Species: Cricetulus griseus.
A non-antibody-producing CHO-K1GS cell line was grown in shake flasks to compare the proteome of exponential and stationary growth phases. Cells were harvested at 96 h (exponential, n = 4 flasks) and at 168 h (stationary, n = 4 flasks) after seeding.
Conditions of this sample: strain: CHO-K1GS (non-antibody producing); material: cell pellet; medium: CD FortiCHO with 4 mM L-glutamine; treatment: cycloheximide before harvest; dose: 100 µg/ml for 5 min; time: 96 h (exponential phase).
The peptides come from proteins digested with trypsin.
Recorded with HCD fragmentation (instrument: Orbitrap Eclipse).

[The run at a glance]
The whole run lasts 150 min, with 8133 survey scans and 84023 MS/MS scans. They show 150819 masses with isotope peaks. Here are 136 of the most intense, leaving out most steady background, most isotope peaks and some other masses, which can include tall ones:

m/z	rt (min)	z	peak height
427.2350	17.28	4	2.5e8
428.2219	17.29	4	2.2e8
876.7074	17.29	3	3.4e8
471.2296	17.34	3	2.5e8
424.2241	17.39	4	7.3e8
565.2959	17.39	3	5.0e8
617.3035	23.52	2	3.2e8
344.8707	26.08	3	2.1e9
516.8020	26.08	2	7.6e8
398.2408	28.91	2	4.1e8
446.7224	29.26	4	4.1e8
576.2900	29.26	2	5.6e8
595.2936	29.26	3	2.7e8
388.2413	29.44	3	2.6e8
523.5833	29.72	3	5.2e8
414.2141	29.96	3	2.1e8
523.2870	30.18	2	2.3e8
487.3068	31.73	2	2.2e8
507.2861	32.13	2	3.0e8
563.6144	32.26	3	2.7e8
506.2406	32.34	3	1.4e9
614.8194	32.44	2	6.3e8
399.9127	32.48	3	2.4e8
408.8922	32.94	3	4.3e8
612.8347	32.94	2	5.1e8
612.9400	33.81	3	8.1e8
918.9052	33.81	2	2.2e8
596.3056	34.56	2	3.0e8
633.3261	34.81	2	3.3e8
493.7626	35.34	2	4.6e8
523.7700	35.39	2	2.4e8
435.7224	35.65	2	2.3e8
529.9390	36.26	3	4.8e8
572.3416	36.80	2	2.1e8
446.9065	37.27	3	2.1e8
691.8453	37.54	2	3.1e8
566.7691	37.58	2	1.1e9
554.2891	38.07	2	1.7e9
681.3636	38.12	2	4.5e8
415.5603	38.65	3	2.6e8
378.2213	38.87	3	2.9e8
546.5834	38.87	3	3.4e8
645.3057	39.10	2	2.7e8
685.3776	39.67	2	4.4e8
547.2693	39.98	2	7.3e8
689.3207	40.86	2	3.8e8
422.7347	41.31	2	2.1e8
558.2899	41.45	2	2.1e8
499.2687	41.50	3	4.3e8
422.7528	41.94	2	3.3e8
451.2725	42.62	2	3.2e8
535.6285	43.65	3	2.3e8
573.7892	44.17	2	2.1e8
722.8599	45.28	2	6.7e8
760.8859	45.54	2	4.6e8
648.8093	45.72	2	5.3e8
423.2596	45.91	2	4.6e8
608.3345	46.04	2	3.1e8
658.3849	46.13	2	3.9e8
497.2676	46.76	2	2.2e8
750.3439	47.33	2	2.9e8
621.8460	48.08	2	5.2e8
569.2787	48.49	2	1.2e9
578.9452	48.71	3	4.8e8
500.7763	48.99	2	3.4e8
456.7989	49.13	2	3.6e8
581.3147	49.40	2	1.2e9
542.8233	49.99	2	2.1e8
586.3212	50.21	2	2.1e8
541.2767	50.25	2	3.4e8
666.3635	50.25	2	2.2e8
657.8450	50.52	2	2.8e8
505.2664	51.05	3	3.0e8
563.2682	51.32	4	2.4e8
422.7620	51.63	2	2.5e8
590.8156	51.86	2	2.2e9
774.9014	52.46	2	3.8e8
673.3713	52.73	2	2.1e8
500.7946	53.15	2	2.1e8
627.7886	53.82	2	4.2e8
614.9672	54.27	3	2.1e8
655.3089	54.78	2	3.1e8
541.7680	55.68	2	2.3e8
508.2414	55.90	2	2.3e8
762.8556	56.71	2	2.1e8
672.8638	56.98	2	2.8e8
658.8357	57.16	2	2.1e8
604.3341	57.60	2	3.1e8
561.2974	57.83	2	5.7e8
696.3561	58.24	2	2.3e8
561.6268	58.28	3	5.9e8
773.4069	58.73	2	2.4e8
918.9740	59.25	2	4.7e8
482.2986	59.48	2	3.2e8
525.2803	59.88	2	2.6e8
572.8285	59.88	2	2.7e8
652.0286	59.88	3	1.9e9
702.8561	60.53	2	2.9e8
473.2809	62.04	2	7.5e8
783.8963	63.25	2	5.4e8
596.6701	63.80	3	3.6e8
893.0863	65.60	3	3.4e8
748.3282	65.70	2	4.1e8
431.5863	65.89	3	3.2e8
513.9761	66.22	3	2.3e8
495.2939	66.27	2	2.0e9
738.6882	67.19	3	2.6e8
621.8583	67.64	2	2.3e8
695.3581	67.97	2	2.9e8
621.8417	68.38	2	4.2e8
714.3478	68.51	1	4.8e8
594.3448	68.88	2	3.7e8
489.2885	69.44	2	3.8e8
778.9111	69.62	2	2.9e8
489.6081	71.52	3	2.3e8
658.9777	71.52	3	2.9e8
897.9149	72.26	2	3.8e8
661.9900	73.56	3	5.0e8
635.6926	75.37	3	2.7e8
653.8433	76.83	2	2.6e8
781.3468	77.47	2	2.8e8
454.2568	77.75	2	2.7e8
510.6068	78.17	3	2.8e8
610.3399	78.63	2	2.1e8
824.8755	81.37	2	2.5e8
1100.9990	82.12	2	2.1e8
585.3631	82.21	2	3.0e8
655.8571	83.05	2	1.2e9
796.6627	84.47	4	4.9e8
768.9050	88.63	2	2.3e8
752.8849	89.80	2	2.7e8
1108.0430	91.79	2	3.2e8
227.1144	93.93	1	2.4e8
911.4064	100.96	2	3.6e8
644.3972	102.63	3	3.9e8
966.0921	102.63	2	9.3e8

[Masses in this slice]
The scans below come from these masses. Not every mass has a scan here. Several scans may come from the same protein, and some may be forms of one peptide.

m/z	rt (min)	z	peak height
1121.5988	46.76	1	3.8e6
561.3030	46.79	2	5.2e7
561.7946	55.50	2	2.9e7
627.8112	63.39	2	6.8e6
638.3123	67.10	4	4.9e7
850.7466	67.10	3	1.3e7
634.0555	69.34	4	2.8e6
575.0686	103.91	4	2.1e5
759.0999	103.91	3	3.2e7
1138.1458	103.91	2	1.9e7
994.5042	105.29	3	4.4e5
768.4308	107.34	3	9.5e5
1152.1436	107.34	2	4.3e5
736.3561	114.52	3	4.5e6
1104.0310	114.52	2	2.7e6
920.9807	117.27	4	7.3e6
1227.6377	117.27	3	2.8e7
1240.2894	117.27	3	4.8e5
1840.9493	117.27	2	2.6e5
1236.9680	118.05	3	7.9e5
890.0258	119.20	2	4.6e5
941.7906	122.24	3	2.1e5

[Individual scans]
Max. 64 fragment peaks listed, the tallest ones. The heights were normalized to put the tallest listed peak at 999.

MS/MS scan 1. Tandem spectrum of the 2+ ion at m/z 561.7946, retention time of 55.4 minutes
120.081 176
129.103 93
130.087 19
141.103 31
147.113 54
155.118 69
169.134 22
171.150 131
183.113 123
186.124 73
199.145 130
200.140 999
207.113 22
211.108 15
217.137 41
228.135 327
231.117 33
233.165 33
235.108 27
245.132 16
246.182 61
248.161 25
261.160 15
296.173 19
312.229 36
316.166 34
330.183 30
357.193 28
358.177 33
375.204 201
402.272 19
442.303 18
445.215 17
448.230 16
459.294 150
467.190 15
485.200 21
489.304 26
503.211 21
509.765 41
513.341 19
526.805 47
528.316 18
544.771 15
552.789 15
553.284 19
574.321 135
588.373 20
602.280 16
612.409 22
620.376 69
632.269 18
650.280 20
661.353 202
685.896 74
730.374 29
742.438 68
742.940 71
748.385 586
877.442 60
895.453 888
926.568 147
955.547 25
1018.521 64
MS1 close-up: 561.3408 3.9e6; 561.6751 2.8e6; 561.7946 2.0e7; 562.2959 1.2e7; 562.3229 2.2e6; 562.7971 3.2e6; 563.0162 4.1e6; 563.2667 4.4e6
Labelled peaks: y(1) (147.113), y(2) (246.182), y(4) (402.272), y(5) (459.294), y(6) (574.321), y(7) (661.353), y(8) (748.385), y(9) (895.453), y(9)^2 (448.230), b(2) (228.135), b(3) (375.204), y(1)-H2O (129.103), y(1)-NH3 (130.087), y(8)-H2O (730.374), y(9)-H2O (877.442), b(2)-NH3 (211.108), b(3)-H2O (357.193), b(3)-NH3 (358.177), a(2) (200.140), precursor-H2O^2 (552.789), precursor-NH3^2 (553.284), int(VV-CO) (171.150), int(VV) (199.145), int(FS-CO) (207.113), int(LF-CO) (233.165), int(FS) (235.108), int(LF) (261.160), immonium F (120.081)
Suggested sequence: NLFSSN[Deamidated]GGVVK 99%
Source protein: Polypyrimidine tract-binding protein 1 (LOC113838085, A0A8C2LBW3)

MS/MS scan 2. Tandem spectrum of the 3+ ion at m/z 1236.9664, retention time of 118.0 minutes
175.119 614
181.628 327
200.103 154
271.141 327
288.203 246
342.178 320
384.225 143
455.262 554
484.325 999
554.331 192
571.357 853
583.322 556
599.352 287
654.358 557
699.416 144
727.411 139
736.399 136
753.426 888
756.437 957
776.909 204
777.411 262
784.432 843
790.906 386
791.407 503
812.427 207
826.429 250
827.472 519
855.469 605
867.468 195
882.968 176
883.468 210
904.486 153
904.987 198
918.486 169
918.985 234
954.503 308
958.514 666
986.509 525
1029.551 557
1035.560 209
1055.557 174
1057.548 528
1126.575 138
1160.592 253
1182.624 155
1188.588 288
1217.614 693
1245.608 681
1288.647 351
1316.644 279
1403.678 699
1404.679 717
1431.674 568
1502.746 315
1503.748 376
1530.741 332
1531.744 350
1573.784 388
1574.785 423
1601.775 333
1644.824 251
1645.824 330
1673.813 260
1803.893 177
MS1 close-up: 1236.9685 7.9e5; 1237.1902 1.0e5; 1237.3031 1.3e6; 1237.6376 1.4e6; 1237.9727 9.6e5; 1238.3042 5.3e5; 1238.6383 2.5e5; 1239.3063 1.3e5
Labelled peaks: -
Suggested sequence: unidentified

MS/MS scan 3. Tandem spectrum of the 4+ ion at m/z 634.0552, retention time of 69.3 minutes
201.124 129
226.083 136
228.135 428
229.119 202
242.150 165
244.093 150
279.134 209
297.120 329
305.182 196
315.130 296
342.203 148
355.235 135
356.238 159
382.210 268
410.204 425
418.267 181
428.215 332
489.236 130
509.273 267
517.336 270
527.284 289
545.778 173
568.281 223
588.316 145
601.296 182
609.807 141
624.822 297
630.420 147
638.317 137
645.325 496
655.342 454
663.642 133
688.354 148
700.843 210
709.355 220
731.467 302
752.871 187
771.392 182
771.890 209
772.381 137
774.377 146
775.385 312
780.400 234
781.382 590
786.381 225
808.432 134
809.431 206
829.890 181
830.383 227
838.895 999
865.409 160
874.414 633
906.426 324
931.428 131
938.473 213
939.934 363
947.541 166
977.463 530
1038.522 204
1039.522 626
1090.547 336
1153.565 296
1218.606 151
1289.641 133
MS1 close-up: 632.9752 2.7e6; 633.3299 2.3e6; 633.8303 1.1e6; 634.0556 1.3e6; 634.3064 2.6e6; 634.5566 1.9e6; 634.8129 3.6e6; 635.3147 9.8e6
Labelled peaks: y(6) (688.354), y(7) (775.385), y(8) (906.426), y(9) (977.463), y(9)^2 (489.236), y(10) (1090.547), y(10)^2 (545.778), y(11) (1218.606), y(11)^2 (609.807), y(12) (1289.641), y(12)^2 (645.325), y(13)^2 (709.355), y(14)^2 (752.871), y(15)^2 (781.382), y(16)^2 (838.895), y(17)^2 (874.414), y(18)^2 (939.934), b(2) (244.093), b(3) (315.130), b(4) (428.215), b(5) (527.284), b(6) (655.342), b(7) (786.381), y(11)-NH3^2 (601.296), y(13)-NH3^2 (700.843), y(15)-H2O^2 (772.381), y(16)-H2O^2 (829.890), y(16)-NH3^2 (830.383), y(17)-H2O^2 (865.409), y(18)-NH3^2 (931.428), b(2)-H2O (226.083), b(3)-H2O (297.120), b(4)-H2O (410.204), b(5)-H2O (509.273), b(6)-NH3 (638.317), int(VQ) (228.135), int(QL) (242.150)
Suggested sequence: ENALVQMADGSQAQLAMSHLN[Ammonia-loss]GHK 70% or something else 30%
Source protein: Polypyrimidine tract-binding protein 1 (LOC113838085, A0A8C2LBW3), if the peptide is right

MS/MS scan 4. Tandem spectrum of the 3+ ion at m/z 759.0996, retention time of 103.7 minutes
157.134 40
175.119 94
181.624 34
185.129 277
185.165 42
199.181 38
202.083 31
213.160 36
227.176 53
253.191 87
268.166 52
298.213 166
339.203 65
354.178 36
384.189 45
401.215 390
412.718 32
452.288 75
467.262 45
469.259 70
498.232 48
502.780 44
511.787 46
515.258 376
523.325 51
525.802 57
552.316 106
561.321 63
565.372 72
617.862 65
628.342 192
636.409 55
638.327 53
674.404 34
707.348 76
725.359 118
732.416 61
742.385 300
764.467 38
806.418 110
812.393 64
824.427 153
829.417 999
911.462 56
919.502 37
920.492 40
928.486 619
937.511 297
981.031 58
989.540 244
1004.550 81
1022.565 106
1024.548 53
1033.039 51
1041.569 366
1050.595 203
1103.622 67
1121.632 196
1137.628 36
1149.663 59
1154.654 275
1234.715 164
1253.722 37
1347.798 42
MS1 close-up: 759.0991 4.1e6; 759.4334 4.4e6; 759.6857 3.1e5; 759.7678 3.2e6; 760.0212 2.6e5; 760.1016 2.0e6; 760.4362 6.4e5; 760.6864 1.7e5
Labelled peaks: y(1) (175.119), y(3) (401.215), y(4) (515.258), y(5) (628.342), y(6) (742.385), y(7) (829.417), y(8) (928.486), y(9) (1041.569), y(10) (1154.654), y(11) (1253.722), y(20)^2 (989.540), b(2) (185.129), b(3) (298.213), b(5) (452.288), b(6) (565.372), b(7) (636.409), b(9) (764.467), b(12) (1022.565), b(13) (1121.632), b(14) (1234.715), b(15) (1347.798), y(3)-NH3 (384.189), y(4)-NH3 (498.232), y(6)-NH3 (725.359), y(7)-NH3 (812.393), y(8)-NH3 (911.462), y(9)-NH3 (1024.548), y(10)-NH3 (1137.628), y(20)-NH3^2 (981.031), b(12)-H2O (1004.550), b(13)-H2O (1103.622), a(2) (157.134), int(VL-CO) (185.165), int(LL-CO) (199.181), int(NS) (202.083), int(VL) (213.160), int(LL) (227.176), int(IPG) (268.166), int(AIPG) (339.203), int(PGLAGA) (467.262)
Suggested sequence: IAIPGLAGAGNSVLLVSNLNPER 99%
Source protein: Polypyrimidine tract-binding protein 1 (LOC113838085, A0A8C2LBW3)

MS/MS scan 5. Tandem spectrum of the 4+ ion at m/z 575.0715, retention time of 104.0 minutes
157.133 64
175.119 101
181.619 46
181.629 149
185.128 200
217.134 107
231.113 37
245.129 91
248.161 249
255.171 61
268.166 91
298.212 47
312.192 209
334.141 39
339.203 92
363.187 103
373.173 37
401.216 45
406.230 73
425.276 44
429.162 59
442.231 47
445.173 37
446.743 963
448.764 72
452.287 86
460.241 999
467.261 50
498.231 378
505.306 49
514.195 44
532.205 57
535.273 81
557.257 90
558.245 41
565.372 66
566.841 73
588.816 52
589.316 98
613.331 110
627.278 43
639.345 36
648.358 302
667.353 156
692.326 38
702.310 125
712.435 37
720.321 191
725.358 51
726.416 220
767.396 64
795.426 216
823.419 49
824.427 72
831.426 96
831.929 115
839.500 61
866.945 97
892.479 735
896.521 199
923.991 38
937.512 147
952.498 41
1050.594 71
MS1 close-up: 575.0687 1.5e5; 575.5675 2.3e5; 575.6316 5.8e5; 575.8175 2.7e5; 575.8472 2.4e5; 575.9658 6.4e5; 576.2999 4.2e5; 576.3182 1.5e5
Labelled peaks: y(1) (175.119), y(10)^2 (588.816), y(14)^2 (767.396), y(16)^2 (831.426), y(17)^2 (866.945), b(2) (185.128), b(3) (298.212), b(5) (452.287), b(6) (565.372), a(2) (157.133), y(16)^2 13C (831.929)
Suggested sequence: IAIPGLAGAGNSVLLVSNLNPER with a sodium ion in place of a proton (+21.982 Da); the site is not settled 25% or something else 75%
Source protein: Polypyrimidine tract-binding protein 1 (LOC113838085, A0A8C2LBW3), if the peptide is right

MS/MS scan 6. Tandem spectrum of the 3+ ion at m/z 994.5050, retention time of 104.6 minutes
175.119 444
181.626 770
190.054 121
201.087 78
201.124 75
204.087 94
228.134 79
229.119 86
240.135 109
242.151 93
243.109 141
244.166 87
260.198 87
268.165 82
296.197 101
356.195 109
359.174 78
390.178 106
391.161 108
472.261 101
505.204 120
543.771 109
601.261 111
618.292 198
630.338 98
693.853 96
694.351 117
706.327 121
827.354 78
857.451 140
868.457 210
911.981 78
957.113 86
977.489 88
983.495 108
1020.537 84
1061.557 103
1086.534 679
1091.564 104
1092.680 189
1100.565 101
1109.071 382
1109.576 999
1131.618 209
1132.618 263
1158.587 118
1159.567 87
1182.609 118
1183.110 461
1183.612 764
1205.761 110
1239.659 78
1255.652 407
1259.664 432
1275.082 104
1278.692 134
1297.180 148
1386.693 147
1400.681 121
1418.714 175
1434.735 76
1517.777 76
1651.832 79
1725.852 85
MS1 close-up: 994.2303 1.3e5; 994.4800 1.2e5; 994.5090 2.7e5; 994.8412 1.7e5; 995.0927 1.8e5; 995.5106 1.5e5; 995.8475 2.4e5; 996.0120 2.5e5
Labelled peaks: y(2) (260.198), y(6) (706.327), y(10) (1086.534), y(10)^2 (543.771), y(13) (1400.681), y(21)^2 (1109.071), y(22)^2 (1182.609), b(3) (391.161), b(4) (505.204), b(5) (618.292), y(21)-NH3^2 (1100.565), b(5)-NH3 (601.261), int(QNI) (356.195), int(FQN) (390.178)
Suggested sequence: N[Deamidated]FQNIFPPSATLHLSNIPPSVSEDDLK 50% or NFQN[Deamidated]IFPPSATLHLSNIPPSVSEDDLK 35% or something else 15%
Source protein: Polypyrimidine tract-binding protein 1 (LOC113838085, A0A8C2LBW3)

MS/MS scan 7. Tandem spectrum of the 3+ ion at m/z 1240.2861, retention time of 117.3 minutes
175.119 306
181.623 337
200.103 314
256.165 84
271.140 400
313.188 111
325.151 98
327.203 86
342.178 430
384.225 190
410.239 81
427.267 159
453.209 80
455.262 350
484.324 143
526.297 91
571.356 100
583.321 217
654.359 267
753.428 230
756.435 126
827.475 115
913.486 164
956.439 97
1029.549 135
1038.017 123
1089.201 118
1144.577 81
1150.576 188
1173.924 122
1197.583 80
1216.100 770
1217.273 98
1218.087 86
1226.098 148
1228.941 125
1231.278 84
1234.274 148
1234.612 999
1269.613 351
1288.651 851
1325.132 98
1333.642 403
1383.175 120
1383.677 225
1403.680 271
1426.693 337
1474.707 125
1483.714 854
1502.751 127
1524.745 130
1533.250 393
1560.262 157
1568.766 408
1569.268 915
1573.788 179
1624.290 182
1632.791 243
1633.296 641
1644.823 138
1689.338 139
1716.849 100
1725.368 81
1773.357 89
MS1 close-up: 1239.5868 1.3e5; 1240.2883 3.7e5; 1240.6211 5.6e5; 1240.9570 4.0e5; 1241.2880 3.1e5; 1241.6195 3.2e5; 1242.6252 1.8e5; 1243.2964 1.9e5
Labelled peaks: -
Suggested sequence: unknown

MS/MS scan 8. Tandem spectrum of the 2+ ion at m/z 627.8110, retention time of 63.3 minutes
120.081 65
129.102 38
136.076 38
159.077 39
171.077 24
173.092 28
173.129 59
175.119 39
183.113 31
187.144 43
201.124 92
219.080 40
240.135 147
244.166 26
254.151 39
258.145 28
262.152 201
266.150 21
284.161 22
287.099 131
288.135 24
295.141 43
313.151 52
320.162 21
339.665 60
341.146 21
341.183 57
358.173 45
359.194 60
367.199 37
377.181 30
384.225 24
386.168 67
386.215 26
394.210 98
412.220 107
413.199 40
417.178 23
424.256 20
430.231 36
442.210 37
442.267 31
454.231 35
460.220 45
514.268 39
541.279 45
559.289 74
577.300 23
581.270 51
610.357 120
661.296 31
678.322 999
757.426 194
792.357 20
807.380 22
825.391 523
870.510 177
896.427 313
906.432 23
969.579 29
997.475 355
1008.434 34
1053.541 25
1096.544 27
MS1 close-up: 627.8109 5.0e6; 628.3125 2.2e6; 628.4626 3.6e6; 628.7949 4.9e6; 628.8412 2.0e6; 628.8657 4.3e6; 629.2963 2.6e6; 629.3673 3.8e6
Labelled peaks: y(1) (175.119), y(2) (262.152), y(3) (377.181), y(5) (581.270), y(6) (678.322), y(6)^2 (339.665), y(7) (825.391), y(7)^2 (413.199), y(8) (896.427), y(9) (997.475), y(10) (1096.544), b(2) (159.077), b(3) (258.145), b(4) (359.194), b(5) (430.231), b(6) (577.300), y(6)-NH3 (661.296), y(7)-H2O (807.380), b(3)-H2O (240.135), b(4)-H2O (341.183), b(5)-H2O (412.220), b(6)-H2O (559.289), int(TA) (173.092), int(TV-CO) (173.129), int(TV-H2O) (183.113), int(TV) (201.124), int(TAF) (320.162), int(PGFD) (417.178), immonium F (120.081)
Suggested sequence: GTVTAFPGFDSR 99%
Source protein: Annexin (H671_1g1311, A0A061IML2)
Probable second peptide in the scan: DGNVIFPAPTPK, 2+, precursor 628.34. Ions: y(2) (244.166), b(3) (287.099), b(4) (386.168), y(4) (442.267), y(6) (610.357), y(7) (757.426), y(8) (870.510), y(9) (969.579)

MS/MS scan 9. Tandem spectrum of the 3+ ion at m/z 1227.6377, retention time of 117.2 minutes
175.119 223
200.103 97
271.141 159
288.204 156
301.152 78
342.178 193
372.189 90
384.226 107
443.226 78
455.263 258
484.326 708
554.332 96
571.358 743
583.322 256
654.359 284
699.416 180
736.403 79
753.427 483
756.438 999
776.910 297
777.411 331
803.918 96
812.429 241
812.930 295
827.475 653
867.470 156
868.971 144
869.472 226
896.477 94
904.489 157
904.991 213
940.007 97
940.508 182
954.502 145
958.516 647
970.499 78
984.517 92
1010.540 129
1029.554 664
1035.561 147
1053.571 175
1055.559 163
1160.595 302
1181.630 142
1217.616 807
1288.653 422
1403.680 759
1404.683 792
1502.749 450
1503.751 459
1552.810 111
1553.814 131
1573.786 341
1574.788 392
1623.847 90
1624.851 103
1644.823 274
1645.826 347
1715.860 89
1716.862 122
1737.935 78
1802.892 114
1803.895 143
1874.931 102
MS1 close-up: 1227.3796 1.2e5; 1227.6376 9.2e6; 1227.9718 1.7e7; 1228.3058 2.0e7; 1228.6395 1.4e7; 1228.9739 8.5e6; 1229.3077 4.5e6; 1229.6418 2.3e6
Labelled peaks: y(1) (175.119), y(2) (288.204), y(4) (484.326), y(5) (571.358), y(6) (699.416), y(7) (756.438), y(8) (827.475), y(9) (958.516), y(10) (1029.554), y(11) (1160.595), y(12) (1217.616), y(13) (1288.653), y(14) (1403.680), y(15) (1502.749), y(16) (1573.786), y(17) (1644.823), y(18) (1715.860), y(19) (1802.892), b(2) (200.103), b(3) (271.141), b(4) (342.178), b(5) (455.263), b(6) (583.322), b(7) (654.359), b(8) (753.427), b(9) (867.470), b(10) (954.502), b(11) (1053.571), b(12) (1181.630), b(16) (1552.810), b(17) (1623.847), y(5)-NH3 (554.332), y(9)-H2O (940.508), b(8)-NH3 (736.403), b(11)-H2O (1035.561), int(VNS) (301.152), int(AVNS) (372.189), int(QAAL) (384.226), y(14) 13C (1404.683), y(15) 13C (1503.751), b(16) 13C (1553.814), y(16) 13C (1574.788), b(17) 13C (1624.851), y(17) 13C (1645.826), y(18) 13C (1716.862), y(19) 13C (1803.895)
Suggested sequence: AQAALQAVNSVQSGNLALAASAAAVDAGMAMAGQSPVLR 99%
Source protein: Polypyrimidine tract-binding protein 1 (LOC113838085, A0A8C2LBW3)

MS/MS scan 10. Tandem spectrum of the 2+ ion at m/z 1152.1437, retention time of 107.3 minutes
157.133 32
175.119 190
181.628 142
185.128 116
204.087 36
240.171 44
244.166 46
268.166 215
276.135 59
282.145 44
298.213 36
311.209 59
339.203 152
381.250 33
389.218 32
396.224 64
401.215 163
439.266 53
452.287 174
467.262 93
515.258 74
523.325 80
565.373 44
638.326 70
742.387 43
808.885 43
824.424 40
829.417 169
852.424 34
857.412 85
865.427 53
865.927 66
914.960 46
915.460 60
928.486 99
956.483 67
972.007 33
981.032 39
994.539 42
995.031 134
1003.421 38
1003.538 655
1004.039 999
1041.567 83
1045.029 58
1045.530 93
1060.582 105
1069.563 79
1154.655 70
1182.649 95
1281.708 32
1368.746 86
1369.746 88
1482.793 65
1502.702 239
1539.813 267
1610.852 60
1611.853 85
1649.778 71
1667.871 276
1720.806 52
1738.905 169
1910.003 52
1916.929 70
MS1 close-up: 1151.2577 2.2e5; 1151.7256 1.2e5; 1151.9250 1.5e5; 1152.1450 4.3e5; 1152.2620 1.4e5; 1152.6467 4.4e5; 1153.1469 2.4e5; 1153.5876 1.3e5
Against scan 4, the neutral mass is about 28.00 Da heavier. Shared peaks include that scan's b(2), b(3), b(5), b(6), y(1), y(3), y(4) and y(6). Moved by the same mass: scan 4's y(7) to 857.412, y(8) to 956.483, y(9) to 1069.563, y(10) to 1182.649, y(11) to 1281.708.
Labelled peaks: y(1) (175.119), y(3) (401.215), y(4) (515.258), y(6) (742.387), y(7) (857.412), y(8) (956.483), y(9) (1069.563), y(10) (1182.649), y(11) (1281.708), y(12) (1368.746), y(13) (1482.793), y(14) (1539.813), y(15) (1610.852), y(16) (1667.871), y(17) (1738.905), y(20)^2 (1003.538), b(2) (185.128), b(3) (298.213), b(5) (452.287), b(6) (565.373), y(20)-H2O^2 (994.539), y(20)-NH3^2 (995.031), a(2) (157.133), int(IPG) (268.166), int(AIPG) (339.203), int(IPGL) (381.250), int(PGLAG) (396.224), int(PGLAGA) (467.262), y(20)^2 13C (1004.039), y(12) 13C (1369.746), y(15) 13C (1611.853)
Suggested sequence: IAIPGLAGAGNSVLLVS[Formyl]NLNPER 50% or IAIPGLAGAGNS[Formyl]VLLVSNLNPER 25% or something else 25%
Source protein: Polypyrimidine tract-binding protein 1 (LOC113838085, A0A8C2LBW3), if the peptide is right

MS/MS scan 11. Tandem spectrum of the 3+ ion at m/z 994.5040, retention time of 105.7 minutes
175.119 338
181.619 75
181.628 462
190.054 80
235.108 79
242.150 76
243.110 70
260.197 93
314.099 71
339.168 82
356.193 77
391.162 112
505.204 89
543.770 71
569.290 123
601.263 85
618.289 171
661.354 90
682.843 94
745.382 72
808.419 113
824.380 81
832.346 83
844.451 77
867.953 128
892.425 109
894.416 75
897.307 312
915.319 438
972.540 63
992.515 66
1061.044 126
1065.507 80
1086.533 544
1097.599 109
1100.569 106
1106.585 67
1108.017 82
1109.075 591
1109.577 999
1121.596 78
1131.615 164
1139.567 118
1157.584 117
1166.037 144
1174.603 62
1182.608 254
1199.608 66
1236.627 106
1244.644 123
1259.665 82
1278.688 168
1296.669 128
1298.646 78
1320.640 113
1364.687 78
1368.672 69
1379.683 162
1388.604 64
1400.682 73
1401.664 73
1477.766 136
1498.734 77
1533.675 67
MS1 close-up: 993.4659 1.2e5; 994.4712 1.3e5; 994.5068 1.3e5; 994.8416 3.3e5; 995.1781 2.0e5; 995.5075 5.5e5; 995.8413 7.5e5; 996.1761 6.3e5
Labelled peaks: y(2) (260.197), y(8) (892.425), y(10) (1086.533), y(10)^2 (543.770), y(11) (1199.608), y(13) (1400.682), y(21)^2 (1109.075), y(22)^2 (1182.608), b(3) (391.162), b(4) (505.204), b(5) (618.289), y(21)-NH3^2 (1100.569), b(5)-NH3 (601.263), a(2) (235.108), int(QNI) (356.193), y(21)^2 13C (1109.577)
Suggested sequence: N[Deamidated]FQNIFPPSATLHLSNIPPSVSEDDLK 65% or NFQN[Deamidated]IFPPSATLHLSNIPPSVSEDDLK 20% or something else 15%
Source protein: Polypyrimidine tract-binding protein 1 (LOC113838085, A0A8C2LBW3)

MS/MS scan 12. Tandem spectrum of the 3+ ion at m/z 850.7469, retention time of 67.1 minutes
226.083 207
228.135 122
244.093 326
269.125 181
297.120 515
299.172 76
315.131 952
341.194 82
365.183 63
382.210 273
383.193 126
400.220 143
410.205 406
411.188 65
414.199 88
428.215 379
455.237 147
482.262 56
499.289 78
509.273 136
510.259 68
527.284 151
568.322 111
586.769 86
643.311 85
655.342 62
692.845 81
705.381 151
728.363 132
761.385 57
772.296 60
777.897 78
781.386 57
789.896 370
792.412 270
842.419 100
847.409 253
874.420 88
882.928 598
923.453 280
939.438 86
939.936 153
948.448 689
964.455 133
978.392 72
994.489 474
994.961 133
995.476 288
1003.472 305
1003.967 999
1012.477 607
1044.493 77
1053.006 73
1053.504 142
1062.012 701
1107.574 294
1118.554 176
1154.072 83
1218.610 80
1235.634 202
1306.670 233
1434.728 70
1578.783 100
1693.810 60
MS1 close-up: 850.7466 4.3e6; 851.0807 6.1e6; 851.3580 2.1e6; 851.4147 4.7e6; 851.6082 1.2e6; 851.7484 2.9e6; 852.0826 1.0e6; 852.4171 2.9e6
Labelled peaks: y(3) (341.194), y(4) (455.237), y(5) (568.322), y(6) (705.381), y(7) (792.412), y(8) (923.453), y(9) (994.489), y(10) (1107.574), y(11) (1235.634), y(12) (1306.670), y(13) (1434.728), y(14)^2 (761.385), y(15) (1578.783), y(15)^2 (789.896), y(16) (1693.810), y(16)^2 (847.409), y(17)^2 (882.928), y(18)^2 (948.448), y(19)^2 (1012.477), y(20)^2 (1062.012), y(21)^2 (1118.554), y(22)^2 (1154.072), b(2) (244.093), b(3) (315.131), b(4) (428.215), b(5) (527.284), b(6) (655.342), y(11)-NH3 (1218.610), y(15)-NH3^2 (781.386), y(17)-NH3^2 (874.420), y(18)-H2O^2 (939.438), y(18)-NH3^2 (939.936), y(19)-H2O^2 (1003.472), y(19)-NH3^2 (1003.967), y(20)-H2O^2 (1053.006), y(20)-NH3^2 (1053.504), b(2)-H2O (226.083), b(3)-H2O (297.120), b(4)-H2O (410.205), b(4)-NH3 (411.188), b(5)-H2O (509.273), b(5)-NH3 (510.259), a(4) (400.220), a(5) (499.289), int(VQ) (228.135), int(NAL) (299.172)
Suggested sequence: ENALVQMADGSQAQLAMSHLNGHK 99%
Source protein: Polypyrimidine tract-binding protein 1 (LOC113838085, A0A8C2LBW3)

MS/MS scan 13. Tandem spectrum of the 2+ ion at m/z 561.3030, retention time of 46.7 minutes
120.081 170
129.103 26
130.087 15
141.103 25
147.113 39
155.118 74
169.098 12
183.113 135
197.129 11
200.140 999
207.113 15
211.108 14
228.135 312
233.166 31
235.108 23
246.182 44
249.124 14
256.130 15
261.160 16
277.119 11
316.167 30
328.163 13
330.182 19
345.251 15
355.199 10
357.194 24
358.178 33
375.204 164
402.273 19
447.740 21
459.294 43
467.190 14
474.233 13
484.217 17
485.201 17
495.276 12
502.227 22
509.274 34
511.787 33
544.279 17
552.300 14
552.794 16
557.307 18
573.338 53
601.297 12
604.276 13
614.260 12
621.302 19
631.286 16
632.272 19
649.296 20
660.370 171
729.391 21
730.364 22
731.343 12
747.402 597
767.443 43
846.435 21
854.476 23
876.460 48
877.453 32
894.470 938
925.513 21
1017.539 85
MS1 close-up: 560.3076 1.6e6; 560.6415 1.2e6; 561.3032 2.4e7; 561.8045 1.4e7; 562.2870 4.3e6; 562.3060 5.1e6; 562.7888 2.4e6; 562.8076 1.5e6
Relative to scan 1, this peptide measures about 0.98 Da lighter. The peaks in common include that scan's b(2), b(3), y(1), y(2), y(4) and y(5). Moved by the same mass, divided by the ion's charge: scan 1's y(6) to 573.338, y(7) to 660.370, y(8) to 747.402, y(9) to 894.470, y(9)^2 to 447.740.
Labelled peaks: y(1) (147.113), y(2) (246.182), y(3) (345.251), y(4) (402.273), y(5) (459.294), y(6) (573.338), y(7) (660.370), y(8) (747.402), y(9) (894.470), y(9)^2 (447.740), b(2) (228.135), b(3) (375.204), y(1)-H2O (129.103), y(1)-NH3 (130.087), y(8)-H2O (729.391), y(9)-H2O (876.460), y(9)-NH3 (877.453), y(10)-H2O^2 (495.276), b(2)-NH3 (211.108), b(3)-H2O (357.194), b(3)-NH3 (358.178), a(2) (200.140), precursor-H2O^2 (552.300), precursor-NH3^2 (552.794), int(FS-CO) (207.113), int(LF-CO) (233.166), int(FS) (235.108), int(LF) (261.160), int(NGGV) (328.163), immonium F (120.081)
Suggested sequence: NLFSSNGGVVK 99%
Source protein: Polypyrimidine tract-binding protein 1 (LOC113838085, A0A8C2LBW3)

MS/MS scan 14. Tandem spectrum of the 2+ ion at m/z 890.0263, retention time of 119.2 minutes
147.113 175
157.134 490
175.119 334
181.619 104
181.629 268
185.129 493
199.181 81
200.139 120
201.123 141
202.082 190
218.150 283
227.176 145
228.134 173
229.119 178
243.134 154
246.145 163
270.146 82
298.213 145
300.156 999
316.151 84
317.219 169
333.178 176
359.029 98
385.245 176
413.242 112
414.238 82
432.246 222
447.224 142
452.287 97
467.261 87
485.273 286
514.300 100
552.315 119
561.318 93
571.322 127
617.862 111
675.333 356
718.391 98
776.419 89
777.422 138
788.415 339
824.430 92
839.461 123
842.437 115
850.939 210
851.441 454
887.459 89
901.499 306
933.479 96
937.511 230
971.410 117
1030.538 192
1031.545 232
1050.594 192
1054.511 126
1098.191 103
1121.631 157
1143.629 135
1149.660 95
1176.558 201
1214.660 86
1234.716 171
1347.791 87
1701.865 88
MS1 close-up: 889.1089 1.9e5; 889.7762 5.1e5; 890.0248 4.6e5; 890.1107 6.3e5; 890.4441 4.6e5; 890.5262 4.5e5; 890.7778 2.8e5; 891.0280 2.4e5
Against scan 4, the neutral mass is about 496.24 Da lighter. Shared peaks include scan 4's b(2), b(3), b(5), b(13), b(14) and b(15). Moved by the same mass: scan 4's y(6) to 246.145 (y(2) here), y(7) to 333.178 (y(3) here), y(8) to 432.246 (y(4) here).
Labelled peaks: y(2) (246.145), y(3) (333.178), y(4) (432.246), y(12) (1143.629), b(2) (185.129), b(3) (298.213), b(5) (452.287), b(13) (1121.631), b(14) (1234.716), b(15) (1347.791), y(2)-H2O (228.134), y(2)-NH3 (229.119), y(3)-NH3 (316.151), y(4)-H2O (414.238), a(2) (157.134), int(PGLAGA) (467.261)
Suggested sequence: IAIPGLAGAGNSVLLVSNL 99%
Source protein: Polypyrimidine tract-binding protein 1 (LOC113838085, A0A8C2LBW3)

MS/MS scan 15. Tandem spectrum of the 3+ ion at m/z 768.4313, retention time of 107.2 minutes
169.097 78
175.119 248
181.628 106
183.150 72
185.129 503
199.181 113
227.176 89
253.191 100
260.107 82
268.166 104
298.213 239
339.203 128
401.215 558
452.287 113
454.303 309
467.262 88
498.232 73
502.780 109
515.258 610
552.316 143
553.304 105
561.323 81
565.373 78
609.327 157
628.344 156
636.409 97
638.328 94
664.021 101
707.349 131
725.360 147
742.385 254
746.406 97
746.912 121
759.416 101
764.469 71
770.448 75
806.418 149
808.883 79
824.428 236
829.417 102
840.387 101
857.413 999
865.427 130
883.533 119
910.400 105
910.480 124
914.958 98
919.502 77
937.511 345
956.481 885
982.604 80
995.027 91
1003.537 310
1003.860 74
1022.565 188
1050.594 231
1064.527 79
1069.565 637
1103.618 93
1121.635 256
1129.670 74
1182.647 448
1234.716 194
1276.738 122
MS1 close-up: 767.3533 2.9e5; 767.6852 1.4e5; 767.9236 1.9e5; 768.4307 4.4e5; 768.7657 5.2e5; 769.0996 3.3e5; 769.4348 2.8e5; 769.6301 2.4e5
Against scan 4, this peptide measures about 28.00 Da heavier. The peaks in common include that scan's b(12), b(13), b(14), y(1), y(3), y(4), y(5) and y(6). Shifted by that mass, divided by the ion's charge: that scan's y(7) to 857.413, y(8) to 956.481, y(9) to 1069.565, y(10) to 1182.647, y(20)^2 to 1003.537.
Labelled peaks: y(1) (175.119), y(3) (401.215), y(4) (515.258), y(5) (628.344), y(6) (742.385), y(7) (857.413), y(8) (956.481), y(9) (1069.565), y(10) (1182.647), y(20)^2 (1003.537), b(2) (185.129), b(3) (298.213), b(5) (452.287), b(6) (565.373), b(7) (636.409), b(9) (764.469), b(12) (1022.565), b(13) (1121.635), b(14) (1234.716), y(4)-NH3 (498.232), y(6)-NH3 (725.360), y(7)-NH3 (840.387), y(20)-NH3^2 (995.027), b(13)-H2O (1103.618), int(LL-CO) (199.181), int(LL) (227.176), int(IPG) (268.166), int(AIPG) (339.203), int(PGLAGA) (467.262)
Suggested sequence: IAIPGLAGAGNSVLLVS[Formyl]NLNPER 90%
Source protein: Polypyrimidine tract-binding protein 1 (LOC113838085, A0A8C2LBW3)

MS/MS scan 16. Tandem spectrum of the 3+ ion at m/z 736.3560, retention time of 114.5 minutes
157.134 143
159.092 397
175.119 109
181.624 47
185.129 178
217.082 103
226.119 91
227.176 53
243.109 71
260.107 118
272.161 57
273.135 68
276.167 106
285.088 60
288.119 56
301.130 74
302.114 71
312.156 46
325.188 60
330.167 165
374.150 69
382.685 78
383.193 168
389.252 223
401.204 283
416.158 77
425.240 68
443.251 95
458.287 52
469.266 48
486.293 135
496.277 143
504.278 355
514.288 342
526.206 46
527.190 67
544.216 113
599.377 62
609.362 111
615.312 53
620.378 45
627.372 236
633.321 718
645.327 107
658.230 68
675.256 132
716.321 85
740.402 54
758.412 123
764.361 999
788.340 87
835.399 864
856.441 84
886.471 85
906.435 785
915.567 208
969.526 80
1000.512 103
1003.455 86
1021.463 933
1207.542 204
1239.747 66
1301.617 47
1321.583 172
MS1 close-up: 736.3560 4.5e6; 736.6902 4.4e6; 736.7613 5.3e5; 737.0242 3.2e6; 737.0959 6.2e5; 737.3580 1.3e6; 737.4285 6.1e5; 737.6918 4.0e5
Labelled peaks: y(1) (175.119), y(2) (276.167), y(3) (389.252), y(4) (504.278), y(5) (633.321), y(6) (764.361), y(6)^2 (382.685), y(7) (835.399), y(8) (906.435), y(9) (1021.463), y(10) (1207.542), y(11) (1321.583), b(2) (185.129), b(3) (272.161), b(4) (401.204), b(5) (514.288), b(6) (627.372), b(7) (758.412), b(8) (886.471), b(9) (1000.512), b(11) (1301.617), y(5)-H2O (615.312), y(9)-H2O (1003.455), y(12)-H2O^2 (716.321), b(4)-H2O (383.193), b(5)-H2O (496.277), b(6)-H2O (609.362), b(7)-H2O (740.402), a(2) (157.134), a(5) (486.293), a(6) (599.377), int(SE) (217.082), int(IL) (227.176), int(QN) (243.109), int(MQ) (260.107), int(NW-CO) (273.135), int(ASE) (288.119), int(NW) (301.130), int(WD) (302.114), int(SEI-H2O) (312.156), int(SEI) (330.167), int(MQN) (374.150), int(NWD) (416.158), int(SEIL) (443.251), int(QNWD) (544.216), immonium W (159.092)
Suggested sequence: LASEILMQNWDAAMEDLTR 99%
Source protein: Eukaryotic translation initiation factor 3 subunit E (Eif3e, A0A8C2LQW5)
Probable second peptide in the scan: DEKEQLIIPQVPLFNILAK, 3+, precursor 736.76. Ions: b(7) (856.441), y(8) (915.567), b(8) (969.526), y(11) (1239.747)

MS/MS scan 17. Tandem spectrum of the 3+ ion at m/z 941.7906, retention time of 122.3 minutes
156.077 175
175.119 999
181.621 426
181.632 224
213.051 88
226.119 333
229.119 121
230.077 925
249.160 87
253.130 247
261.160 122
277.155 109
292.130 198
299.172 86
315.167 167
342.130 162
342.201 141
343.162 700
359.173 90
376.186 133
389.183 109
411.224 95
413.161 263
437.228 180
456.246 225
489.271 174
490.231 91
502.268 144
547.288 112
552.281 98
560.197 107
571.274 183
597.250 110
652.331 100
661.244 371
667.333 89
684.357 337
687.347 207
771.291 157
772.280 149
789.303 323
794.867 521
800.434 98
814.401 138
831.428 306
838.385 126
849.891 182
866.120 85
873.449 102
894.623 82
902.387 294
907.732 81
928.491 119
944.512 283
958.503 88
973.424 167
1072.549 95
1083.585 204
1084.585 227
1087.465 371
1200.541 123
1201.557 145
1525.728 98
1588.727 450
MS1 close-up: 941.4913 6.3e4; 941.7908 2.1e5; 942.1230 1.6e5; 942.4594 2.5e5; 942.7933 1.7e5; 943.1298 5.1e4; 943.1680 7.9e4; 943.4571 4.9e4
Labelled peaks: y(1) (156.077), y(2) (253.130), y(3) (413.161), y(4) (560.197), y(5) (661.244), y(6) (789.303), y(7) (902.387), y(8) (973.424), y(9) (1087.465), y(10) (1200.541), y(13) (1588.727), y(13)^2 (794.867), b(2) (230.077), b(3) (343.162), b(4) (456.246), b(5) (571.274), b(6) (684.357), b(7) (831.428), b(8) (944.512), y(5)-CH4SO (597.250), y(6)-H2O (771.291), y(6)-NH3 (772.280), y(7)-CH4SO (838.385), y(14)-H2O^2 (849.891), b(2)-NH3 (213.051), b(6)-NH3 (667.333), b(7)-NH3 (814.401), a(3) (315.167), int(QP) (226.119), int(ID) (229.119), int(LY-CO) (249.160), int(LF) (261.160), int(LY) (277.155), int(YQ) (292.130), int(LNA) (299.172), int(IID) (342.201), int(DLF) (376.186), int(YQP) (389.183), int(IDLF) (489.271), int(IQTM[Oxidation]) (490.231), int(LYQP) (502.268), int(FLYQ) (552.281), int(PQYLNA) (687.347)
Suggested sequence: DNIIDLFLYQPQYLNAIQTM[Oxidation]C[Carbamidomethyl]PH 99%
Source protein: Eukaryotic translation initiation factor 3 subunit E (Eif3e, A0A8C2LQW5)

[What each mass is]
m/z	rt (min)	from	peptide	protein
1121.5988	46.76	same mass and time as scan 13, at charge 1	NLFSSNGGVVK	Polypyrimidine tract-binding protein 1 (A0A8C2LBW3)
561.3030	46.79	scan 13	NLFSSNGGVVK	Polypyrimidine tract-binding protein 1 (A0A8C2LBW3)
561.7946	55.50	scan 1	NLFSSN[Deamidated]GGVVK	Polypyrimidine tract-binding protein 1 (A0A8C2LBW3)
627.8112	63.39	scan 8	GTVTAFPGFDSR	Annexin (A0A061IML2)
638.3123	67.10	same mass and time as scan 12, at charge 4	ENALVQMADGSQAQLAMSHLNGHK	Polypyrimidine tract-binding protein 1 (A0A8C2LBW3)
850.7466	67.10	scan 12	ENALVQMADGSQAQLAMSHLNGHK	Polypyrimidine tract-binding protein 1 (A0A8C2LBW3)
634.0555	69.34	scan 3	ENALVQMADGSQAQLAMSHLN[Ammonia-loss]GHK (uncertain)	Polypyrimidine tract-binding protein 1 (A0A8C2LBW3), if the peptide is right
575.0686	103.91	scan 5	IAIPGLAGAGNSVLLVSNLNPER, carrying a sodium ion in place of a proton (+21.982 Da) at an undetermined site (only a guess)	Polypyrimidine tract-binding protein 1 (A0A8C2LBW3), if the peptide is right
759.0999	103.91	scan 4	IAIPGLAGAGNSVLLVSNLNPER	Polypyrimidine tract-binding protein 1 (A0A8C2LBW3)
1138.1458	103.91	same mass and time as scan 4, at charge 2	IAIPGLAGAGNSVLLVSNLNPER	Polypyrimidine tract-binding protein 1 (A0A8C2LBW3)
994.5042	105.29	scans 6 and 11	N[Deamidated]FQNIFPPSATLHLSNIPPSVSEDDLK (site uncertain)	Polypyrimidine tract-binding protein 1 (A0A8C2LBW3)
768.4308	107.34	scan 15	IAIPGLAGAGNSVLLVS[Formyl]NLNPER	Polypyrimidine tract-binding protein 1 (A0A8C2LBW3)
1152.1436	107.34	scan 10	IAIPGLAGAGNSVLLVS[Formyl]NLNPER (uncertain)	Polypyrimidine tract-binding protein 1 (A0A8C2LBW3), if the peptide is right
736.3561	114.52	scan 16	LASEILMQNWDAAMEDLTR	Eif3e
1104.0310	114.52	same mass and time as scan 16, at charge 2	LASEILMQNWDAAMEDLTR	Eif3e
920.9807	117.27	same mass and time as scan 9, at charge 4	AQAALQAVNSVQSGNLALAASAAAVDAGMAMAGQSPVLR	Polypyrimidine tract-binding protein 1 (A0A8C2LBW3)
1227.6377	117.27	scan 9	AQAALQAVNSVQSGNLALAASAAAVDAGMAMAGQSPVLR	Polypyrimidine tract-binding protein 1 (A0A8C2LBW3)
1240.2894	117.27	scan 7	unknown	-
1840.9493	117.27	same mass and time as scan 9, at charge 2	AQAALQAVNSVQSGNLALAASAAAVDAGMAMAGQSPVLR	Polypyrimidine tract-binding protein 1 (A0A8C2LBW3)
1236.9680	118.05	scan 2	unknown	-
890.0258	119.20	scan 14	IAIPGLAGAGNSVLLVSNL	Polypyrimidine tract-binding protein 1 (A0A8C2LBW3)
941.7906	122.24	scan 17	DNIIDLFLYQPQYLNAIQTM[Oxidation]C[Carbamidomethyl]PH	Eif3e

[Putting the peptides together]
- Scans 1, 4, 6, 9, 11, 12, 13, 14 and 15: 6 peptides of Polypyrimidine tract-binding protein 1 (LOC113838085, A0A8C2LBW3). These scans cover residues 146-184, 350-372, 399-422 and 469-506 of its 555 residues. Scans 3, 5 and 10 may belong here too.
- Scans 16 and 17: 2 peptides of Eukaryotic translation initiation factor 3 subunit E (Eif3e, A0A8C2LQW5). These scans cover residues 173-191 and 230-252 of its 445 residues.